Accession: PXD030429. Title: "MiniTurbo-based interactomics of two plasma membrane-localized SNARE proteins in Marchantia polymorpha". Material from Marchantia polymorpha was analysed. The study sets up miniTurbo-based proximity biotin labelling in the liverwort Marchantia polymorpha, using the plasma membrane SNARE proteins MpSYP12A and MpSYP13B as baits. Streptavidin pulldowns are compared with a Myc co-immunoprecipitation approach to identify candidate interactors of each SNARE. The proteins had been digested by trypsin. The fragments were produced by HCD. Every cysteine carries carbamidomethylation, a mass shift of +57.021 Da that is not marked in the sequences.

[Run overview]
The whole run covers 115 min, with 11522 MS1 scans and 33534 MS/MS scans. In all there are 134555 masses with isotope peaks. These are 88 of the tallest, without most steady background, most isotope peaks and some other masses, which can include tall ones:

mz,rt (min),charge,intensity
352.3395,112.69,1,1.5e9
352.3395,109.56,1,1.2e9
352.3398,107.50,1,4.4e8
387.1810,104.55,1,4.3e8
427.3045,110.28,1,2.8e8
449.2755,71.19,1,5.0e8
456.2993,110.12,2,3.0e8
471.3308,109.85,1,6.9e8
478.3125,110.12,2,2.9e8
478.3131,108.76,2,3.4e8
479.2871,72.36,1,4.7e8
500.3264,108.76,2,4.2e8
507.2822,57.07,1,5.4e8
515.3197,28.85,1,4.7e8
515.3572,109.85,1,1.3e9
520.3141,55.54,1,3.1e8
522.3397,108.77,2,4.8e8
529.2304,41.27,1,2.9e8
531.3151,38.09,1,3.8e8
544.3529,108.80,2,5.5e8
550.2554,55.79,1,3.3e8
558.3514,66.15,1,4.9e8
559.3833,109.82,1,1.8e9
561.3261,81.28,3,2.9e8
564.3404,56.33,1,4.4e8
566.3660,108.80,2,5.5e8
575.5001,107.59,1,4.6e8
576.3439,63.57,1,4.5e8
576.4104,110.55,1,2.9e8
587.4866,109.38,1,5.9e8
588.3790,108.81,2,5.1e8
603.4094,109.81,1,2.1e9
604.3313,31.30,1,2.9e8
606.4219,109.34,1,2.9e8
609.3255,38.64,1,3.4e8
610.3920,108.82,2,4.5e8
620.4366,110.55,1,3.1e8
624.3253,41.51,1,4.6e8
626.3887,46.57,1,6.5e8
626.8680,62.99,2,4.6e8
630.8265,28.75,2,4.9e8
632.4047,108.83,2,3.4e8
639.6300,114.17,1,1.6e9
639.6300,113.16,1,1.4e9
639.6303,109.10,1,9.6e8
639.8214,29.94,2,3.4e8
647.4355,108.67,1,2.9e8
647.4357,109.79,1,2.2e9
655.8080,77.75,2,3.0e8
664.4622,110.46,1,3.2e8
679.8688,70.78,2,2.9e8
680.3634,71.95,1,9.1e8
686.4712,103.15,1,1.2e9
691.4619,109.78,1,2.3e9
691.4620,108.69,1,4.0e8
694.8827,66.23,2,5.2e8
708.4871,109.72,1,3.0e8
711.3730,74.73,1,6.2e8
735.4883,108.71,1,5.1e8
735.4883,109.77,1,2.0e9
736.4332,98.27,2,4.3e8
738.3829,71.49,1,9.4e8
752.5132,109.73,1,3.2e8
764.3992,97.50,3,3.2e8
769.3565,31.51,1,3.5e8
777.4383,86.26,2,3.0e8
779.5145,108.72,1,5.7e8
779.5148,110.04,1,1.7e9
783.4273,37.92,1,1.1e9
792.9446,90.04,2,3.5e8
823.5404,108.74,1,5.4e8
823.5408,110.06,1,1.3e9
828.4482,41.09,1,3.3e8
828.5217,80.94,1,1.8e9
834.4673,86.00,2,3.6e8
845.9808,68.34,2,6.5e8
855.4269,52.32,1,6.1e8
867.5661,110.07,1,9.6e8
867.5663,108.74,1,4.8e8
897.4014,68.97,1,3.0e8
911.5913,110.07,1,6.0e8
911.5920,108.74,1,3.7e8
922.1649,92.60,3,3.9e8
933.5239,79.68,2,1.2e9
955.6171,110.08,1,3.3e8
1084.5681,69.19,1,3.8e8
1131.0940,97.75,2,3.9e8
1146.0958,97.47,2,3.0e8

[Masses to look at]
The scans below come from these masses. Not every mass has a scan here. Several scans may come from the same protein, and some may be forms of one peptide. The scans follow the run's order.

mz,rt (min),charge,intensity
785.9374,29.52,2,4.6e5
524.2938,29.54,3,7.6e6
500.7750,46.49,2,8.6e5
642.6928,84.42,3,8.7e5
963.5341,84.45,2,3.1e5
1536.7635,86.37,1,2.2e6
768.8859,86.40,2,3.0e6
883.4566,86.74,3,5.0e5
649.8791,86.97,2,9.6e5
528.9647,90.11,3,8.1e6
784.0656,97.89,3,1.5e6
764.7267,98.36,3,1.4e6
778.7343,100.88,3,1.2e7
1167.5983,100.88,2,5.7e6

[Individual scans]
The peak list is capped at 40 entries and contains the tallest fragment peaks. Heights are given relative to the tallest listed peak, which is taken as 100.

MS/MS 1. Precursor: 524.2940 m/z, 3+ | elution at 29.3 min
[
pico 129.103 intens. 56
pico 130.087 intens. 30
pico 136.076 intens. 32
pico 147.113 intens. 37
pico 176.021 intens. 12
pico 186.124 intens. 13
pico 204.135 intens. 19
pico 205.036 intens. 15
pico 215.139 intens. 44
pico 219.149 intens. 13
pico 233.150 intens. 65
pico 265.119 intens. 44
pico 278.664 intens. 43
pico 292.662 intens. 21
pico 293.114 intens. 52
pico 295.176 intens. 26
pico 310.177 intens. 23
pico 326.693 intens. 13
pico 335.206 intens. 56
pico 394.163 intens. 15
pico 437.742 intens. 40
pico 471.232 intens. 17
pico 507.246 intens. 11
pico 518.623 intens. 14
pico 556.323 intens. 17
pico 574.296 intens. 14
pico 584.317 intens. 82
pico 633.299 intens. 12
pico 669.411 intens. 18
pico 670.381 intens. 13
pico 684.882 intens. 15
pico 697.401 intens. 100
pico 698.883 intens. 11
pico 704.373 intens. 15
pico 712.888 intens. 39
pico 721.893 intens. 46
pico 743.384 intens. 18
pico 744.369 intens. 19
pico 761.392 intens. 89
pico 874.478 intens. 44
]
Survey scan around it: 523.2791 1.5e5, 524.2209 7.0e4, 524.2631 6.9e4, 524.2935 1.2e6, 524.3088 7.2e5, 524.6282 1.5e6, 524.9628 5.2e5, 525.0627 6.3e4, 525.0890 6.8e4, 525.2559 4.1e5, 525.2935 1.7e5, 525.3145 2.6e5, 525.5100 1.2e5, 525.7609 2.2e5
Ranked matches:
- GQRELIIGDRQTGK: confident
Protein: ATP synthase subunit alpha, chloroplastic (atpA, P06283)
Fragment ions: y1 at 147.113; y2 at 204.135; y5++ at 295.176; y6 at 704.373; y7 at 761.392; y8 at 874.478; y8++ at 437.742; b4 at 471.232; b5 at 584.317; b5++ at 292.662; b6 at 697.401; b13++ at 712.888; y1-H2O at 129.103; y1-NH3 at 130.087; y2-H2O at 186.124; y7-H2O at 743.384; y7-NH3 at 744.369; y12-NH3++ at 684.882; a5 at 556.323; a6 at 669.411; p-NH3+++ at 518.623

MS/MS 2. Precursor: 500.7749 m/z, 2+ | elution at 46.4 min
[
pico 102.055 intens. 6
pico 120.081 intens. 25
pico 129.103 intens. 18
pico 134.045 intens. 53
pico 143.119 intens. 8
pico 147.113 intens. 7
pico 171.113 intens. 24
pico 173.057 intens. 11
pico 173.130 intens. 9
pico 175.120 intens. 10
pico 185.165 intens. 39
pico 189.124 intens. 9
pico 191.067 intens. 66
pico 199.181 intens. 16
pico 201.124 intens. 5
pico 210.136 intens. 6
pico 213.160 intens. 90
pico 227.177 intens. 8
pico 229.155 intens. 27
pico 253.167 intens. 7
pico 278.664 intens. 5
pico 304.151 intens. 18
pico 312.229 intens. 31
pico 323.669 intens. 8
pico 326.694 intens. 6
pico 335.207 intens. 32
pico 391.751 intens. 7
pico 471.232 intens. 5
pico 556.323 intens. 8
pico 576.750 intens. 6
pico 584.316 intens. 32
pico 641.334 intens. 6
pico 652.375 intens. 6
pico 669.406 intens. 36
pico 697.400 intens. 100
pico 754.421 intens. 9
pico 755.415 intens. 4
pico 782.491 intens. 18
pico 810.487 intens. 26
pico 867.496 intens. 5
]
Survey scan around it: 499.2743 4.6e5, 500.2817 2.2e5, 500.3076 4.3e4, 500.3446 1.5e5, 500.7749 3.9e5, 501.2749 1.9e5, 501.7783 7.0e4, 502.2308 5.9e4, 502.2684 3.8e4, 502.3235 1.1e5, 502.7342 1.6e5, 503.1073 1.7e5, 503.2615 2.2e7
Compared with scan 1, the neutral mass is about 570.32 Da lighter. Shared peaks include that scan's b4, b5 and b6. Shifted by that mass: scan 1's y6 to 134.045 (y1 here), y7 to 191.067 (y2 here), y8 to 304.151 (y3 here).
Ranked matches:
- GQRELIIGD: confident
Protein: ATP synthase subunit alpha, chloroplastic (atpA, P06283)
Fragment ions: y1 at 134.045; y2 at 191.067; y3 at 304.151; b4 at 471.232; b5 at 584.316; b6 at 697.400; b7 at 810.487; y2-H2O at 173.057; a5 at 556.323; a6 at 669.406; a7 at 782.491; immonium E at 102.055

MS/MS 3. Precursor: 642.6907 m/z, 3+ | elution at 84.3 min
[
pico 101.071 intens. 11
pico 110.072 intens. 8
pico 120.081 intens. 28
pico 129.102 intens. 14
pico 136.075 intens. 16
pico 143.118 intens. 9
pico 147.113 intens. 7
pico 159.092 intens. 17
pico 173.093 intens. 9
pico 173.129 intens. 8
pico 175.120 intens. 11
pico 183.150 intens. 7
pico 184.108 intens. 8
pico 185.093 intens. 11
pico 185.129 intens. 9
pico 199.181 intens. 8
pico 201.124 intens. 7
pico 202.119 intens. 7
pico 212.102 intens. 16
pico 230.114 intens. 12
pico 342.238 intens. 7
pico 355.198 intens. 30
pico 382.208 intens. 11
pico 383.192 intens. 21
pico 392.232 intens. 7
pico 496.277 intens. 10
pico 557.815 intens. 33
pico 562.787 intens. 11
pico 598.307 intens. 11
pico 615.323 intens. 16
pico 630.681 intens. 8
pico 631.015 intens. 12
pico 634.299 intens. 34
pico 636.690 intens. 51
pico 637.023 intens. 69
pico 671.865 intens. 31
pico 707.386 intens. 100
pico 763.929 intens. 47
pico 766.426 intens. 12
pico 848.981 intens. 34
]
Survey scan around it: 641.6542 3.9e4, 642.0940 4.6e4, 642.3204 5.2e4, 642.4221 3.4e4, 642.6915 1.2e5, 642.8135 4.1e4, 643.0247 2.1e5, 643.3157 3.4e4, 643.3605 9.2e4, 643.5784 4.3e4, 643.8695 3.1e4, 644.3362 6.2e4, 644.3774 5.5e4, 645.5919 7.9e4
Ranked matches:
- QTGLIAIDSMIPIGRGQR: fairly confident
Protein: ATP synthase subunit alpha, chloroplastic (atpA, P06283)
Fragment ions: y1 at 175.120; y7++ at 392.232; y10++ at 557.815; y11++ at 615.323; y12++ at 671.865; y13++ at 707.386; y14++ at 763.929; y16++ at 848.981; b2 at 230.114; y7-NH3 at 766.426; b2-H2O at 212.102; b4-H2O at 382.208; b4-NH3 at 383.192; b5-NH3 at 496.277; a1 at 101.071; a2 at 202.119; p-H2O+++ at 636.690; p-NH3+++ at 637.023; int(IA) at 185.129

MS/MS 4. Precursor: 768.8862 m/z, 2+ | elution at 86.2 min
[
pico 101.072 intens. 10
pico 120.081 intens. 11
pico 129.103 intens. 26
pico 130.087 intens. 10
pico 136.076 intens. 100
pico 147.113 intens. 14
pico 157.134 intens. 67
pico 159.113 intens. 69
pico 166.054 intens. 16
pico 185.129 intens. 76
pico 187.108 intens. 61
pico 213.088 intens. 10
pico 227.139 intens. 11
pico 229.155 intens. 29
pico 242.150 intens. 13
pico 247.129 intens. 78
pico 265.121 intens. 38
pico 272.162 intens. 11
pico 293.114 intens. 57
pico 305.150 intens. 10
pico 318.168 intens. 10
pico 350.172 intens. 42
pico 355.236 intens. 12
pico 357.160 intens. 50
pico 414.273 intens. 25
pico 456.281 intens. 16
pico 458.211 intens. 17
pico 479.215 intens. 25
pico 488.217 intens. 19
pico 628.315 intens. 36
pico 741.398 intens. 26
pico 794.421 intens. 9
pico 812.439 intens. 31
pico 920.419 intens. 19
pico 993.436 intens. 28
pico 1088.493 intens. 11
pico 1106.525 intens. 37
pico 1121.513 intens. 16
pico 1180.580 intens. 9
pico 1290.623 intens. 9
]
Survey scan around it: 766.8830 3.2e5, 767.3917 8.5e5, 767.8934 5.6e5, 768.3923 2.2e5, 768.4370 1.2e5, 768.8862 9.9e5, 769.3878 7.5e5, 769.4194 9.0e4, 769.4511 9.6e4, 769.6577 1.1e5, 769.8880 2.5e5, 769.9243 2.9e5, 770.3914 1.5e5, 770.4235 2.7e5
Ranked matches:
- SVYEPMQTGLIAID: confident
Protein: ATP synthase subunit alpha, chloroplastic (atpA, P06283)
Fragment ions: y2 at 247.129; y3 at 318.168; b2 at 187.108; b3 at 350.172; b4 at 479.215; b9 at 993.436; b10 at 1106.525; a2 at 159.113; int(IA-CO) at 157.134; int(IA) at 185.129; int(YE-CO) at 265.121; int(TGL) at 272.162; int(YE) at 293.114; int(GLIA) at 355.236; int(PMQ) at 357.160; int(PMQT) at 458.211; int(PMQTGL) at 628.315; immonium Q at 101.072; immonium Y at 136.076

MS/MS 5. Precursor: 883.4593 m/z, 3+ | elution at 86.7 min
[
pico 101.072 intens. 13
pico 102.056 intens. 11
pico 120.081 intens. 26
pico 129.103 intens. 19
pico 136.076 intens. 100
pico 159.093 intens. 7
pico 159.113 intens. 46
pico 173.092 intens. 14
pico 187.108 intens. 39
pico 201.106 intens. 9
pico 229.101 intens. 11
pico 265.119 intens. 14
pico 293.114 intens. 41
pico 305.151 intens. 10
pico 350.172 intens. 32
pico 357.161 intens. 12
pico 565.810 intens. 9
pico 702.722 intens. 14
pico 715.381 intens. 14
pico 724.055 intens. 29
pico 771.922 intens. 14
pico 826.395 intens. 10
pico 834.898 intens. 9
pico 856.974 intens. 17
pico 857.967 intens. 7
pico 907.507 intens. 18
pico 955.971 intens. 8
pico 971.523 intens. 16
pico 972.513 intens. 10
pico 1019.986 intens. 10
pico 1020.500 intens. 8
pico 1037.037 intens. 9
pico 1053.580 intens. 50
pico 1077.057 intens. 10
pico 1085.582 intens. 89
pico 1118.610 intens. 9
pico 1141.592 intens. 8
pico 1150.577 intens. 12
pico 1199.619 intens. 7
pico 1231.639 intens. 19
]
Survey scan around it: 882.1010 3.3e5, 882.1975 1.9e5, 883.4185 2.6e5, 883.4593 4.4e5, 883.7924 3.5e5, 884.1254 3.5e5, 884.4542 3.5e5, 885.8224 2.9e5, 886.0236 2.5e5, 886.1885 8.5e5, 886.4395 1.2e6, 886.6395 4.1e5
Ranked matches:
- SVYEPMQTGLIAIDSM[Oxidation]IPIGRGQR: fairly confident
Protein: ATP synthase subunit alpha, chloroplastic (atpA, P06283)
Fragment ions: y10++ at 565.810; y13++ at 715.381; y14++ at 771.922; y16++ at 856.974; y17++ at 907.507; y18++ at 971.523; y19++ at 1037.037; y20++ at 1085.582; y22++ at 1231.639; b2 at 187.108; b3 at 350.172; y20-CH4SO++ at 1053.580; y20-NH3++ at 1077.057; y21-NH3++ at 1141.592; a2 at 159.113; int(PM-CO) at 201.106; int(PM) at 229.101; int(YE-CO) at 265.119; int(YE) at 293.114; int(PMQ) at 357.161; immonium Q at 101.072; immonium E at 102.056; immonium Y at 136.076

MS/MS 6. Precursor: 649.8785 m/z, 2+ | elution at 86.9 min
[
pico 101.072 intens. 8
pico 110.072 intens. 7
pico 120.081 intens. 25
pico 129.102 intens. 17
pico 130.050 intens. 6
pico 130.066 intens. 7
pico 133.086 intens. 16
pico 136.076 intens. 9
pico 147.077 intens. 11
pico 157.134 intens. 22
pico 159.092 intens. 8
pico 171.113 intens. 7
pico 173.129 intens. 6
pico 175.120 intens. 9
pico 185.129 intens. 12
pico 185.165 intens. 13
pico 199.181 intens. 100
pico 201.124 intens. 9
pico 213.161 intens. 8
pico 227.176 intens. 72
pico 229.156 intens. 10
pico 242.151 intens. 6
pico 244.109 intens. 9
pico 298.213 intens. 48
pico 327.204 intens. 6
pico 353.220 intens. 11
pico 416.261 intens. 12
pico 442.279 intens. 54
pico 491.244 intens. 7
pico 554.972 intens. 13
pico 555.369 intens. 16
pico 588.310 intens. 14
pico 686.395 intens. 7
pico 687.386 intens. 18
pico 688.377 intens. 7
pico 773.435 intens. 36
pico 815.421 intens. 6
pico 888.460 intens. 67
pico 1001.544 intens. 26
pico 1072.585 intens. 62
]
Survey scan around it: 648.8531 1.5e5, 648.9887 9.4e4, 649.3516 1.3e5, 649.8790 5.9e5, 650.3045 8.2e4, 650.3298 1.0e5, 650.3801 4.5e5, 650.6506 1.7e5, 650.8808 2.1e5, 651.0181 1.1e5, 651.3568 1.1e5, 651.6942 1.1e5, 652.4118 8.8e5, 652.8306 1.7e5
Ranked matches:
- LIAIDSMIPIGR: confident
Protein: ATP synthase subunit alpha, chloroplastic (atpA, P06283)
Fragment ions: y1 at 175.120; y4 at 442.279; y5 at 555.369; y6 at 686.395; y7 at 773.435; y8 at 888.460; y9 at 1001.544; y10 at 1072.585; b2 at 227.176; b3 at 298.213; a2 at 199.181; int(IA-CO) at 157.134; int(IG) at 171.113; int(IA) at 185.129

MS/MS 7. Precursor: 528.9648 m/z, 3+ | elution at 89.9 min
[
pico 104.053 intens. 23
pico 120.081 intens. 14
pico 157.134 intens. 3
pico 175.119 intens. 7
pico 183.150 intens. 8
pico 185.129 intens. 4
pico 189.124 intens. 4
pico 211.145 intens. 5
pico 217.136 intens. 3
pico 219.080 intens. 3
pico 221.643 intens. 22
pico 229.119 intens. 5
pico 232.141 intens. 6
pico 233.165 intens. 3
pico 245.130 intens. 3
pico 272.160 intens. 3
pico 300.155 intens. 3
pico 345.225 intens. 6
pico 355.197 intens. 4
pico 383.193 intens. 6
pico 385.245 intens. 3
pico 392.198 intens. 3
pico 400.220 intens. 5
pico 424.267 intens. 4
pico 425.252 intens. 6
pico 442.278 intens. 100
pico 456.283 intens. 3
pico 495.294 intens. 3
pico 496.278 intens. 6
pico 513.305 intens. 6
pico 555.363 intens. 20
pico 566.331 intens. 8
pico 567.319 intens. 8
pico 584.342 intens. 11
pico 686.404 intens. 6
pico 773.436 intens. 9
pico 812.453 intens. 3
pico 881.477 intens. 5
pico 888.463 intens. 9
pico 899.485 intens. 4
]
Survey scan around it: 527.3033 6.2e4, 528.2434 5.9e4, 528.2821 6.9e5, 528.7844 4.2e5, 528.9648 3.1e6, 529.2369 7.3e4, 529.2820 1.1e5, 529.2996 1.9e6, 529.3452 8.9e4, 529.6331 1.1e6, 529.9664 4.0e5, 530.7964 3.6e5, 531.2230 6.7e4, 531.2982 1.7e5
Compared with scan 6, this peptide measures about 286.13 Da heavier. Recurring here: scan 6's y1, y4, y5, y6, y7 and y8. Shifted by that mass: scan 6's b2 to 513.305 (b5 here), b3 to 584.342 (b6 here).
Ranked matches:
- QTGLIAIDSMIPIGR: confident
Protein: ATP synthase subunit alpha, chloroplastic (atpA, P06283)
Fragment ions: y1 at 175.119; y2 at 232.141; y3 at 345.225; y4 at 442.278; y4++ at 221.643; y5 at 555.363; y6 at 686.404; y7 at 773.436; y8 at 888.463; b4 at 400.220; b5 at 513.305; b6 at 584.342; b8 at 812.453; b9 at 899.485; y4-H2O at 424.267; y4-NH3 at 425.252; b4-NH3 at 383.193; b5-H2O at 495.294; b5-NH3 at 496.278; b6-H2O at 566.331; b6-NH3 at 567.319; b9-H2O at 881.477; int(IA-CO) at 157.134; int(IP-CO) at 183.150; int(IA) at 185.129; int(IP) at 211.145; int(SM) at 219.080; int(ID) at 229.119; int(TGL) at 272.160; int(AID) at 300.155; int(TGLI) at 385.245; immonium M at 104.053

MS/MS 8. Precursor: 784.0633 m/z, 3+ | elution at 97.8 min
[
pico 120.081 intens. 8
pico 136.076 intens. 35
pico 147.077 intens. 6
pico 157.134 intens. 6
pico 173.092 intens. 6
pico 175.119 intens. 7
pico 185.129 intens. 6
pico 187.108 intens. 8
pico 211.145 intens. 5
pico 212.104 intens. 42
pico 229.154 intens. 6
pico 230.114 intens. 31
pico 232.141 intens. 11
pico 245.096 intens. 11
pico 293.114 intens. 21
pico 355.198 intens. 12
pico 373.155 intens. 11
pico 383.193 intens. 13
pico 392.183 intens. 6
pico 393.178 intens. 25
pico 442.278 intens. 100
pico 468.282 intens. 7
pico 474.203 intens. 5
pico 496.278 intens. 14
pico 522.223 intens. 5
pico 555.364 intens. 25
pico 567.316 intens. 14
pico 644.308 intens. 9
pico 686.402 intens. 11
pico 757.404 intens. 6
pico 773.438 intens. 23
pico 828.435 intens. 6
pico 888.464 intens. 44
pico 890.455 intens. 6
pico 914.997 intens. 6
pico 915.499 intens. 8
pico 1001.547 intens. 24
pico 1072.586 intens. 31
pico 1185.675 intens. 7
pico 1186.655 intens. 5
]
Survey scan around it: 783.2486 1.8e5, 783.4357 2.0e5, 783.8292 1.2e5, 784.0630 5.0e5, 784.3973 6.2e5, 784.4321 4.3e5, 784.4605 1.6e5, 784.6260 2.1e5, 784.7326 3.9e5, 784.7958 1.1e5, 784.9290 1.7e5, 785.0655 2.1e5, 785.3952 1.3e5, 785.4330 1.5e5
Against scan 7, this peptide measures about 765.30 Da heavier. Recurring here: that scan's y1, y2, y4, y5, y6, y7 and y8.
Ranked matches:
- [Carbamyl]-SVYEPM[Oxidation]QTGLIAIDSMIPIGR: fairly confident
Protein: ATP synthase subunit alpha, chloroplastic (atpA, P06283)
Fragment ions: y1 at 175.119; y2 at 232.141; y4 at 442.278; y5 at 555.364; y6 at 686.402; y7 at 773.438; y8 at 888.464; y9 at 1001.547; y10 at 1072.586; y11 at 1185.675; y17++ at 914.997; b2 at 230.114; b3 at 393.178; b4 at 522.223; b2-H2O at 212.104; int(IA-CO) at 157.134; int(IA) at 185.129; int(IP) at 211.145; int(PM[Oxidation]) at 245.096; int(YE) at 293.114; int(PM[Oxidation]Q) at 373.155; int(VYE) at 392.183; int(PM[Oxidation]QT) at 474.203; int(PM[Oxidation]QTGL) at 644.308; immonium Y at 136.076; y17++ M+1 at 915.499

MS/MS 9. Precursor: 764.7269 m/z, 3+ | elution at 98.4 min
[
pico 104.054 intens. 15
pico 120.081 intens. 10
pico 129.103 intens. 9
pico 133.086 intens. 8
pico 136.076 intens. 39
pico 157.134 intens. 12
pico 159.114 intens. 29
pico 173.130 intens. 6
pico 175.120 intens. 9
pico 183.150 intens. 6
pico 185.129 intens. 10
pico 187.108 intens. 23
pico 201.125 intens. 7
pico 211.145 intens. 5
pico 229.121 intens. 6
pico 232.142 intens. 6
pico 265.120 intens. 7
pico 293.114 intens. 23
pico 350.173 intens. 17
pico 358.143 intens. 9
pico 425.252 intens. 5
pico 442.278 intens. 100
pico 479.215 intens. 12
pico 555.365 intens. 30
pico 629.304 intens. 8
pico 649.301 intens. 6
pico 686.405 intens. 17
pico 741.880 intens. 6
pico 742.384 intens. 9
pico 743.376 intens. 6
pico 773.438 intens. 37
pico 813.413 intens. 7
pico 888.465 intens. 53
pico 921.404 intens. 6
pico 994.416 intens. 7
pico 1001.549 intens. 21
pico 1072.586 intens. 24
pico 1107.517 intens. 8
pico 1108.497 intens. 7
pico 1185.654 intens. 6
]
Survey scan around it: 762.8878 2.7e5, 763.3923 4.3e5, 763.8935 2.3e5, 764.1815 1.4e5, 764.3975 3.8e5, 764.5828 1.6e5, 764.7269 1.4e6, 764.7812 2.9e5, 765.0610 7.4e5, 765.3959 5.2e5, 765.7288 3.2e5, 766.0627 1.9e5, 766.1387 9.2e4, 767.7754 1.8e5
Relative to scan 7, this peptide measures about 707.29 Da heavier. Shared peaks include scan 7's y1, y2, y4, y5, y6, y7 and y8. Moved by the same mass: that scan's b4 to 1107.517 (b10 here).
Ranked matches:
- SVYEPMQ[Deamidated]TGLIAIDSMIPIGR: fairly confident
Protein: ATP synthase subunit alpha, chloroplastic (atpA, P06283)
Fragment ions: y1 at 175.120; y2 at 232.142; y4 at 442.278; y5 at 555.365; y6 at 686.405; y7 at 773.438; y8 at 888.465; y9 at 1001.549; y10 at 1072.586; b2 at 187.108; b3 at 350.173; b4 at 479.215; b9 at 994.416; b10 at 1107.517; y4-NH3 at 425.252; a2 at 159.114; int(IA-CO) at 157.134; int(IP-CO) at 183.150; int(IA) at 185.129; int(ID-CO) at 201.125; int(IP) at 211.145; int(ID) at 229.121; int(YE-CO) at 265.120; int(YE) at 293.114; int(EPM) at 358.143; immonium M at 104.054; immonium Y at 136.076

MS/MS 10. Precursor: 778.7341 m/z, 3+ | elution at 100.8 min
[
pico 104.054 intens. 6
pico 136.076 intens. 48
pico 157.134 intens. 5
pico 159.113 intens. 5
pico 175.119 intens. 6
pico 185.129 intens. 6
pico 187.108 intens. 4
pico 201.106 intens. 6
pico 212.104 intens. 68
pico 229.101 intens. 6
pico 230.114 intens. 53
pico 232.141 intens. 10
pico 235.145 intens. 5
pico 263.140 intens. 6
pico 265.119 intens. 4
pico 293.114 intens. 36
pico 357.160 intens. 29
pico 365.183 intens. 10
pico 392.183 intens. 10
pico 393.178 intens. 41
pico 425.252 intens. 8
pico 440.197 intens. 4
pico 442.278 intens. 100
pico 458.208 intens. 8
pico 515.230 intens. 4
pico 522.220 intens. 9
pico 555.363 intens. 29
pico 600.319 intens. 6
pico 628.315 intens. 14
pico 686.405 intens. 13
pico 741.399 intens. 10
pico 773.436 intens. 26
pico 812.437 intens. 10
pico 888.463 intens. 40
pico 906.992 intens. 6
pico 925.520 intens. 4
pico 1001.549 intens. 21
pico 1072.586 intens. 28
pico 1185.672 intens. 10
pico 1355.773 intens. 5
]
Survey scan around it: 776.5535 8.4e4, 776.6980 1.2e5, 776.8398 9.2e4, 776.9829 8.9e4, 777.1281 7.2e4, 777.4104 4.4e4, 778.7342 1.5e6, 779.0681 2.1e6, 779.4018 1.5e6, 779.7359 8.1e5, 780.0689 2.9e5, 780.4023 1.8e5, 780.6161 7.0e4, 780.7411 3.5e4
Compared with scan 8, this peptide measures about 15.99 Da lighter. Recurring here: that scan's y4, y5, y6, y7, y8, y9, y10 and y11. Moved by the same mass, divided by the ion's charge: that scan's y17++ to 906.992.
Ranked matches:
- [Carbamyl]-SVYEPMQTGLIAIDSMIPIGR: fairly confident
Protein: ATP synthase subunit alpha, chloroplastic (atpA, P06283)
Fragment ions: y1 at 175.119; y2 at 232.141; y4 at 442.278; y5 at 555.363; y6 at 686.405; y7 at 773.436; y8 at 888.463; y9 at 1001.549; y10 at 1072.586; y11 at 1185.672; y13 at 1355.773; y17++ at 906.992; b2 at 230.114; b3 at 393.178; b4 at 522.220; y4-NH3 at 425.252; b2-H2O at 212.104; a3 at 365.183; int(IA-CO) at 157.134; int(IA) at 185.129; int(PM-CO) at 201.106; int(PM) at 229.101; int(VY-CO) at 235.145; int(VY) at 263.140; int(YE-CO) at 265.119; int(YE) at 293.114; int(PMQ) at 357.160; int(VYE) at 392.183; int(PMQT) at 458.208; int(PMQTG) at 515.230; int(PMQTGL) at 628.315; immonium M at 104.054; immonium Y at 136.076

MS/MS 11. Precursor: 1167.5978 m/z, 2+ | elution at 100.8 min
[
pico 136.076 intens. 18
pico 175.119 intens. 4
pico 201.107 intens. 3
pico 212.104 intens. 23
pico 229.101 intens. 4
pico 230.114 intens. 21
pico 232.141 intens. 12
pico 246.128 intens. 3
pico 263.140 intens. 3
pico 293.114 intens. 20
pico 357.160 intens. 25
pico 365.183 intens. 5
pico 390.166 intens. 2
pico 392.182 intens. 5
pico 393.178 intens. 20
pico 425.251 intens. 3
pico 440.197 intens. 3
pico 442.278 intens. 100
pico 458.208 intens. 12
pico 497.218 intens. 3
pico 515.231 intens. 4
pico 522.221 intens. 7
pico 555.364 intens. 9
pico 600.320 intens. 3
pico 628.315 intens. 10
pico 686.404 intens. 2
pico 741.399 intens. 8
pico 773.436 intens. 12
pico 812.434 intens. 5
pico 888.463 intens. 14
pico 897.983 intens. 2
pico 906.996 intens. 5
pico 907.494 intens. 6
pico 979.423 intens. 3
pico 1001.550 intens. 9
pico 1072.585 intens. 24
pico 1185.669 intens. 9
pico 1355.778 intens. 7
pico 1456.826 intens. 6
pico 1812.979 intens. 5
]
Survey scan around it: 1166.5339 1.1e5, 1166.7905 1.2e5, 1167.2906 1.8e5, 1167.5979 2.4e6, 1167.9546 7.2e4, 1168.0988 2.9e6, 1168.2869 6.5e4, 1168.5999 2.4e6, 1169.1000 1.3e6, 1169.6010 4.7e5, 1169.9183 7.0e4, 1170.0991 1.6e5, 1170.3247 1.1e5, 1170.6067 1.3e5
Same neutral mass as scan 10, at another charge and at about the same time. Shared peaks include that scan's y6, y7, y8, y9, y10, y11, y13 and y17++.
Ranked matches:
- [Carbamyl]-SVYEPMQTGLIAIDSMIPIGR: fairly confident
Protein: ATP synthase subunit alpha, chloroplastic (atpA, P06283)
Fragment ions: y1 at 175.119; y2 at 232.141; y4 at 442.278; y5 at 555.364; y6 at 686.404; y7 at 773.436; y8 at 888.463; y9 at 1001.550; y10 at 1072.585; y11 at 1185.669; y13 at 1355.778; y14 at 1456.826; y17 at 1812.979; y17++ at 906.996; b2 at 230.114; b3 at 393.178; b4 at 522.221; b8 at 979.423; y4-NH3 at 425.251; y17-H2O++ at 897.983; b2-H2O at 212.104; a3 at 365.183; int(PM-CO) at 201.107; int(PM) at 229.101; int(VY) at 263.140; int(YE) at 293.114; int(PMQ) at 357.160; int(YEP) at 390.166; int(VYE) at 392.182; int(PMQT) at 458.208; int(PMQTG) at 515.231; int(PMQTGL) at 628.315; immonium Y at 136.076; y17++ M+1 at 907.494

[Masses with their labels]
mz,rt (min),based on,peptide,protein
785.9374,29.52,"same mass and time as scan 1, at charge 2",GQRELIIGDRQTGK,atpA
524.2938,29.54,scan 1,GQRELIIGDRQTGK,atpA
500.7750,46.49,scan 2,GQRELIIGD,atpA
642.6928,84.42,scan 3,QTGLIAIDSMIPIGRGQR,atpA
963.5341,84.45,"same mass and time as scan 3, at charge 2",QTGLIAIDSMIPIGRGQR,atpA
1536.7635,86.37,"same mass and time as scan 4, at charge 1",SVYEPMQTGLIAID,atpA
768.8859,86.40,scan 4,SVYEPMQTGLIAID,atpA
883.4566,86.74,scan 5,SVYEPMQTGLIAIDSM[Oxidation]IPIGRGQR,atpA
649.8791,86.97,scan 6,LIAIDSMIPIGR,atpA
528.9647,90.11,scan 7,QTGLIAIDSMIPIGR,atpA
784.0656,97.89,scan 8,[Carbamyl]-SVYEPM[Oxidation]QTGLIAIDSMIPIGR,atpA
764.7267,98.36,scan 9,SVYEPMQ[Deamidated]TGLIAIDSMIPIGR,atpA
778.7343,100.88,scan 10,[Carbamyl]-SVYEPMQTGLIAIDSMIPIGR,atpA
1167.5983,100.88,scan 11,[Carbamyl]-SVYEPMQTGLIAIDSMIPIGR,atpA

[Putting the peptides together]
- Scans 1, 2, 3, 4, 5, 6, 7, 8, 9, 10 and 11: 8 peptides of ATP synthase subunit alpha, chloroplastic (atpA, P06283). These scans cover residues 142-176 of its 507 residues.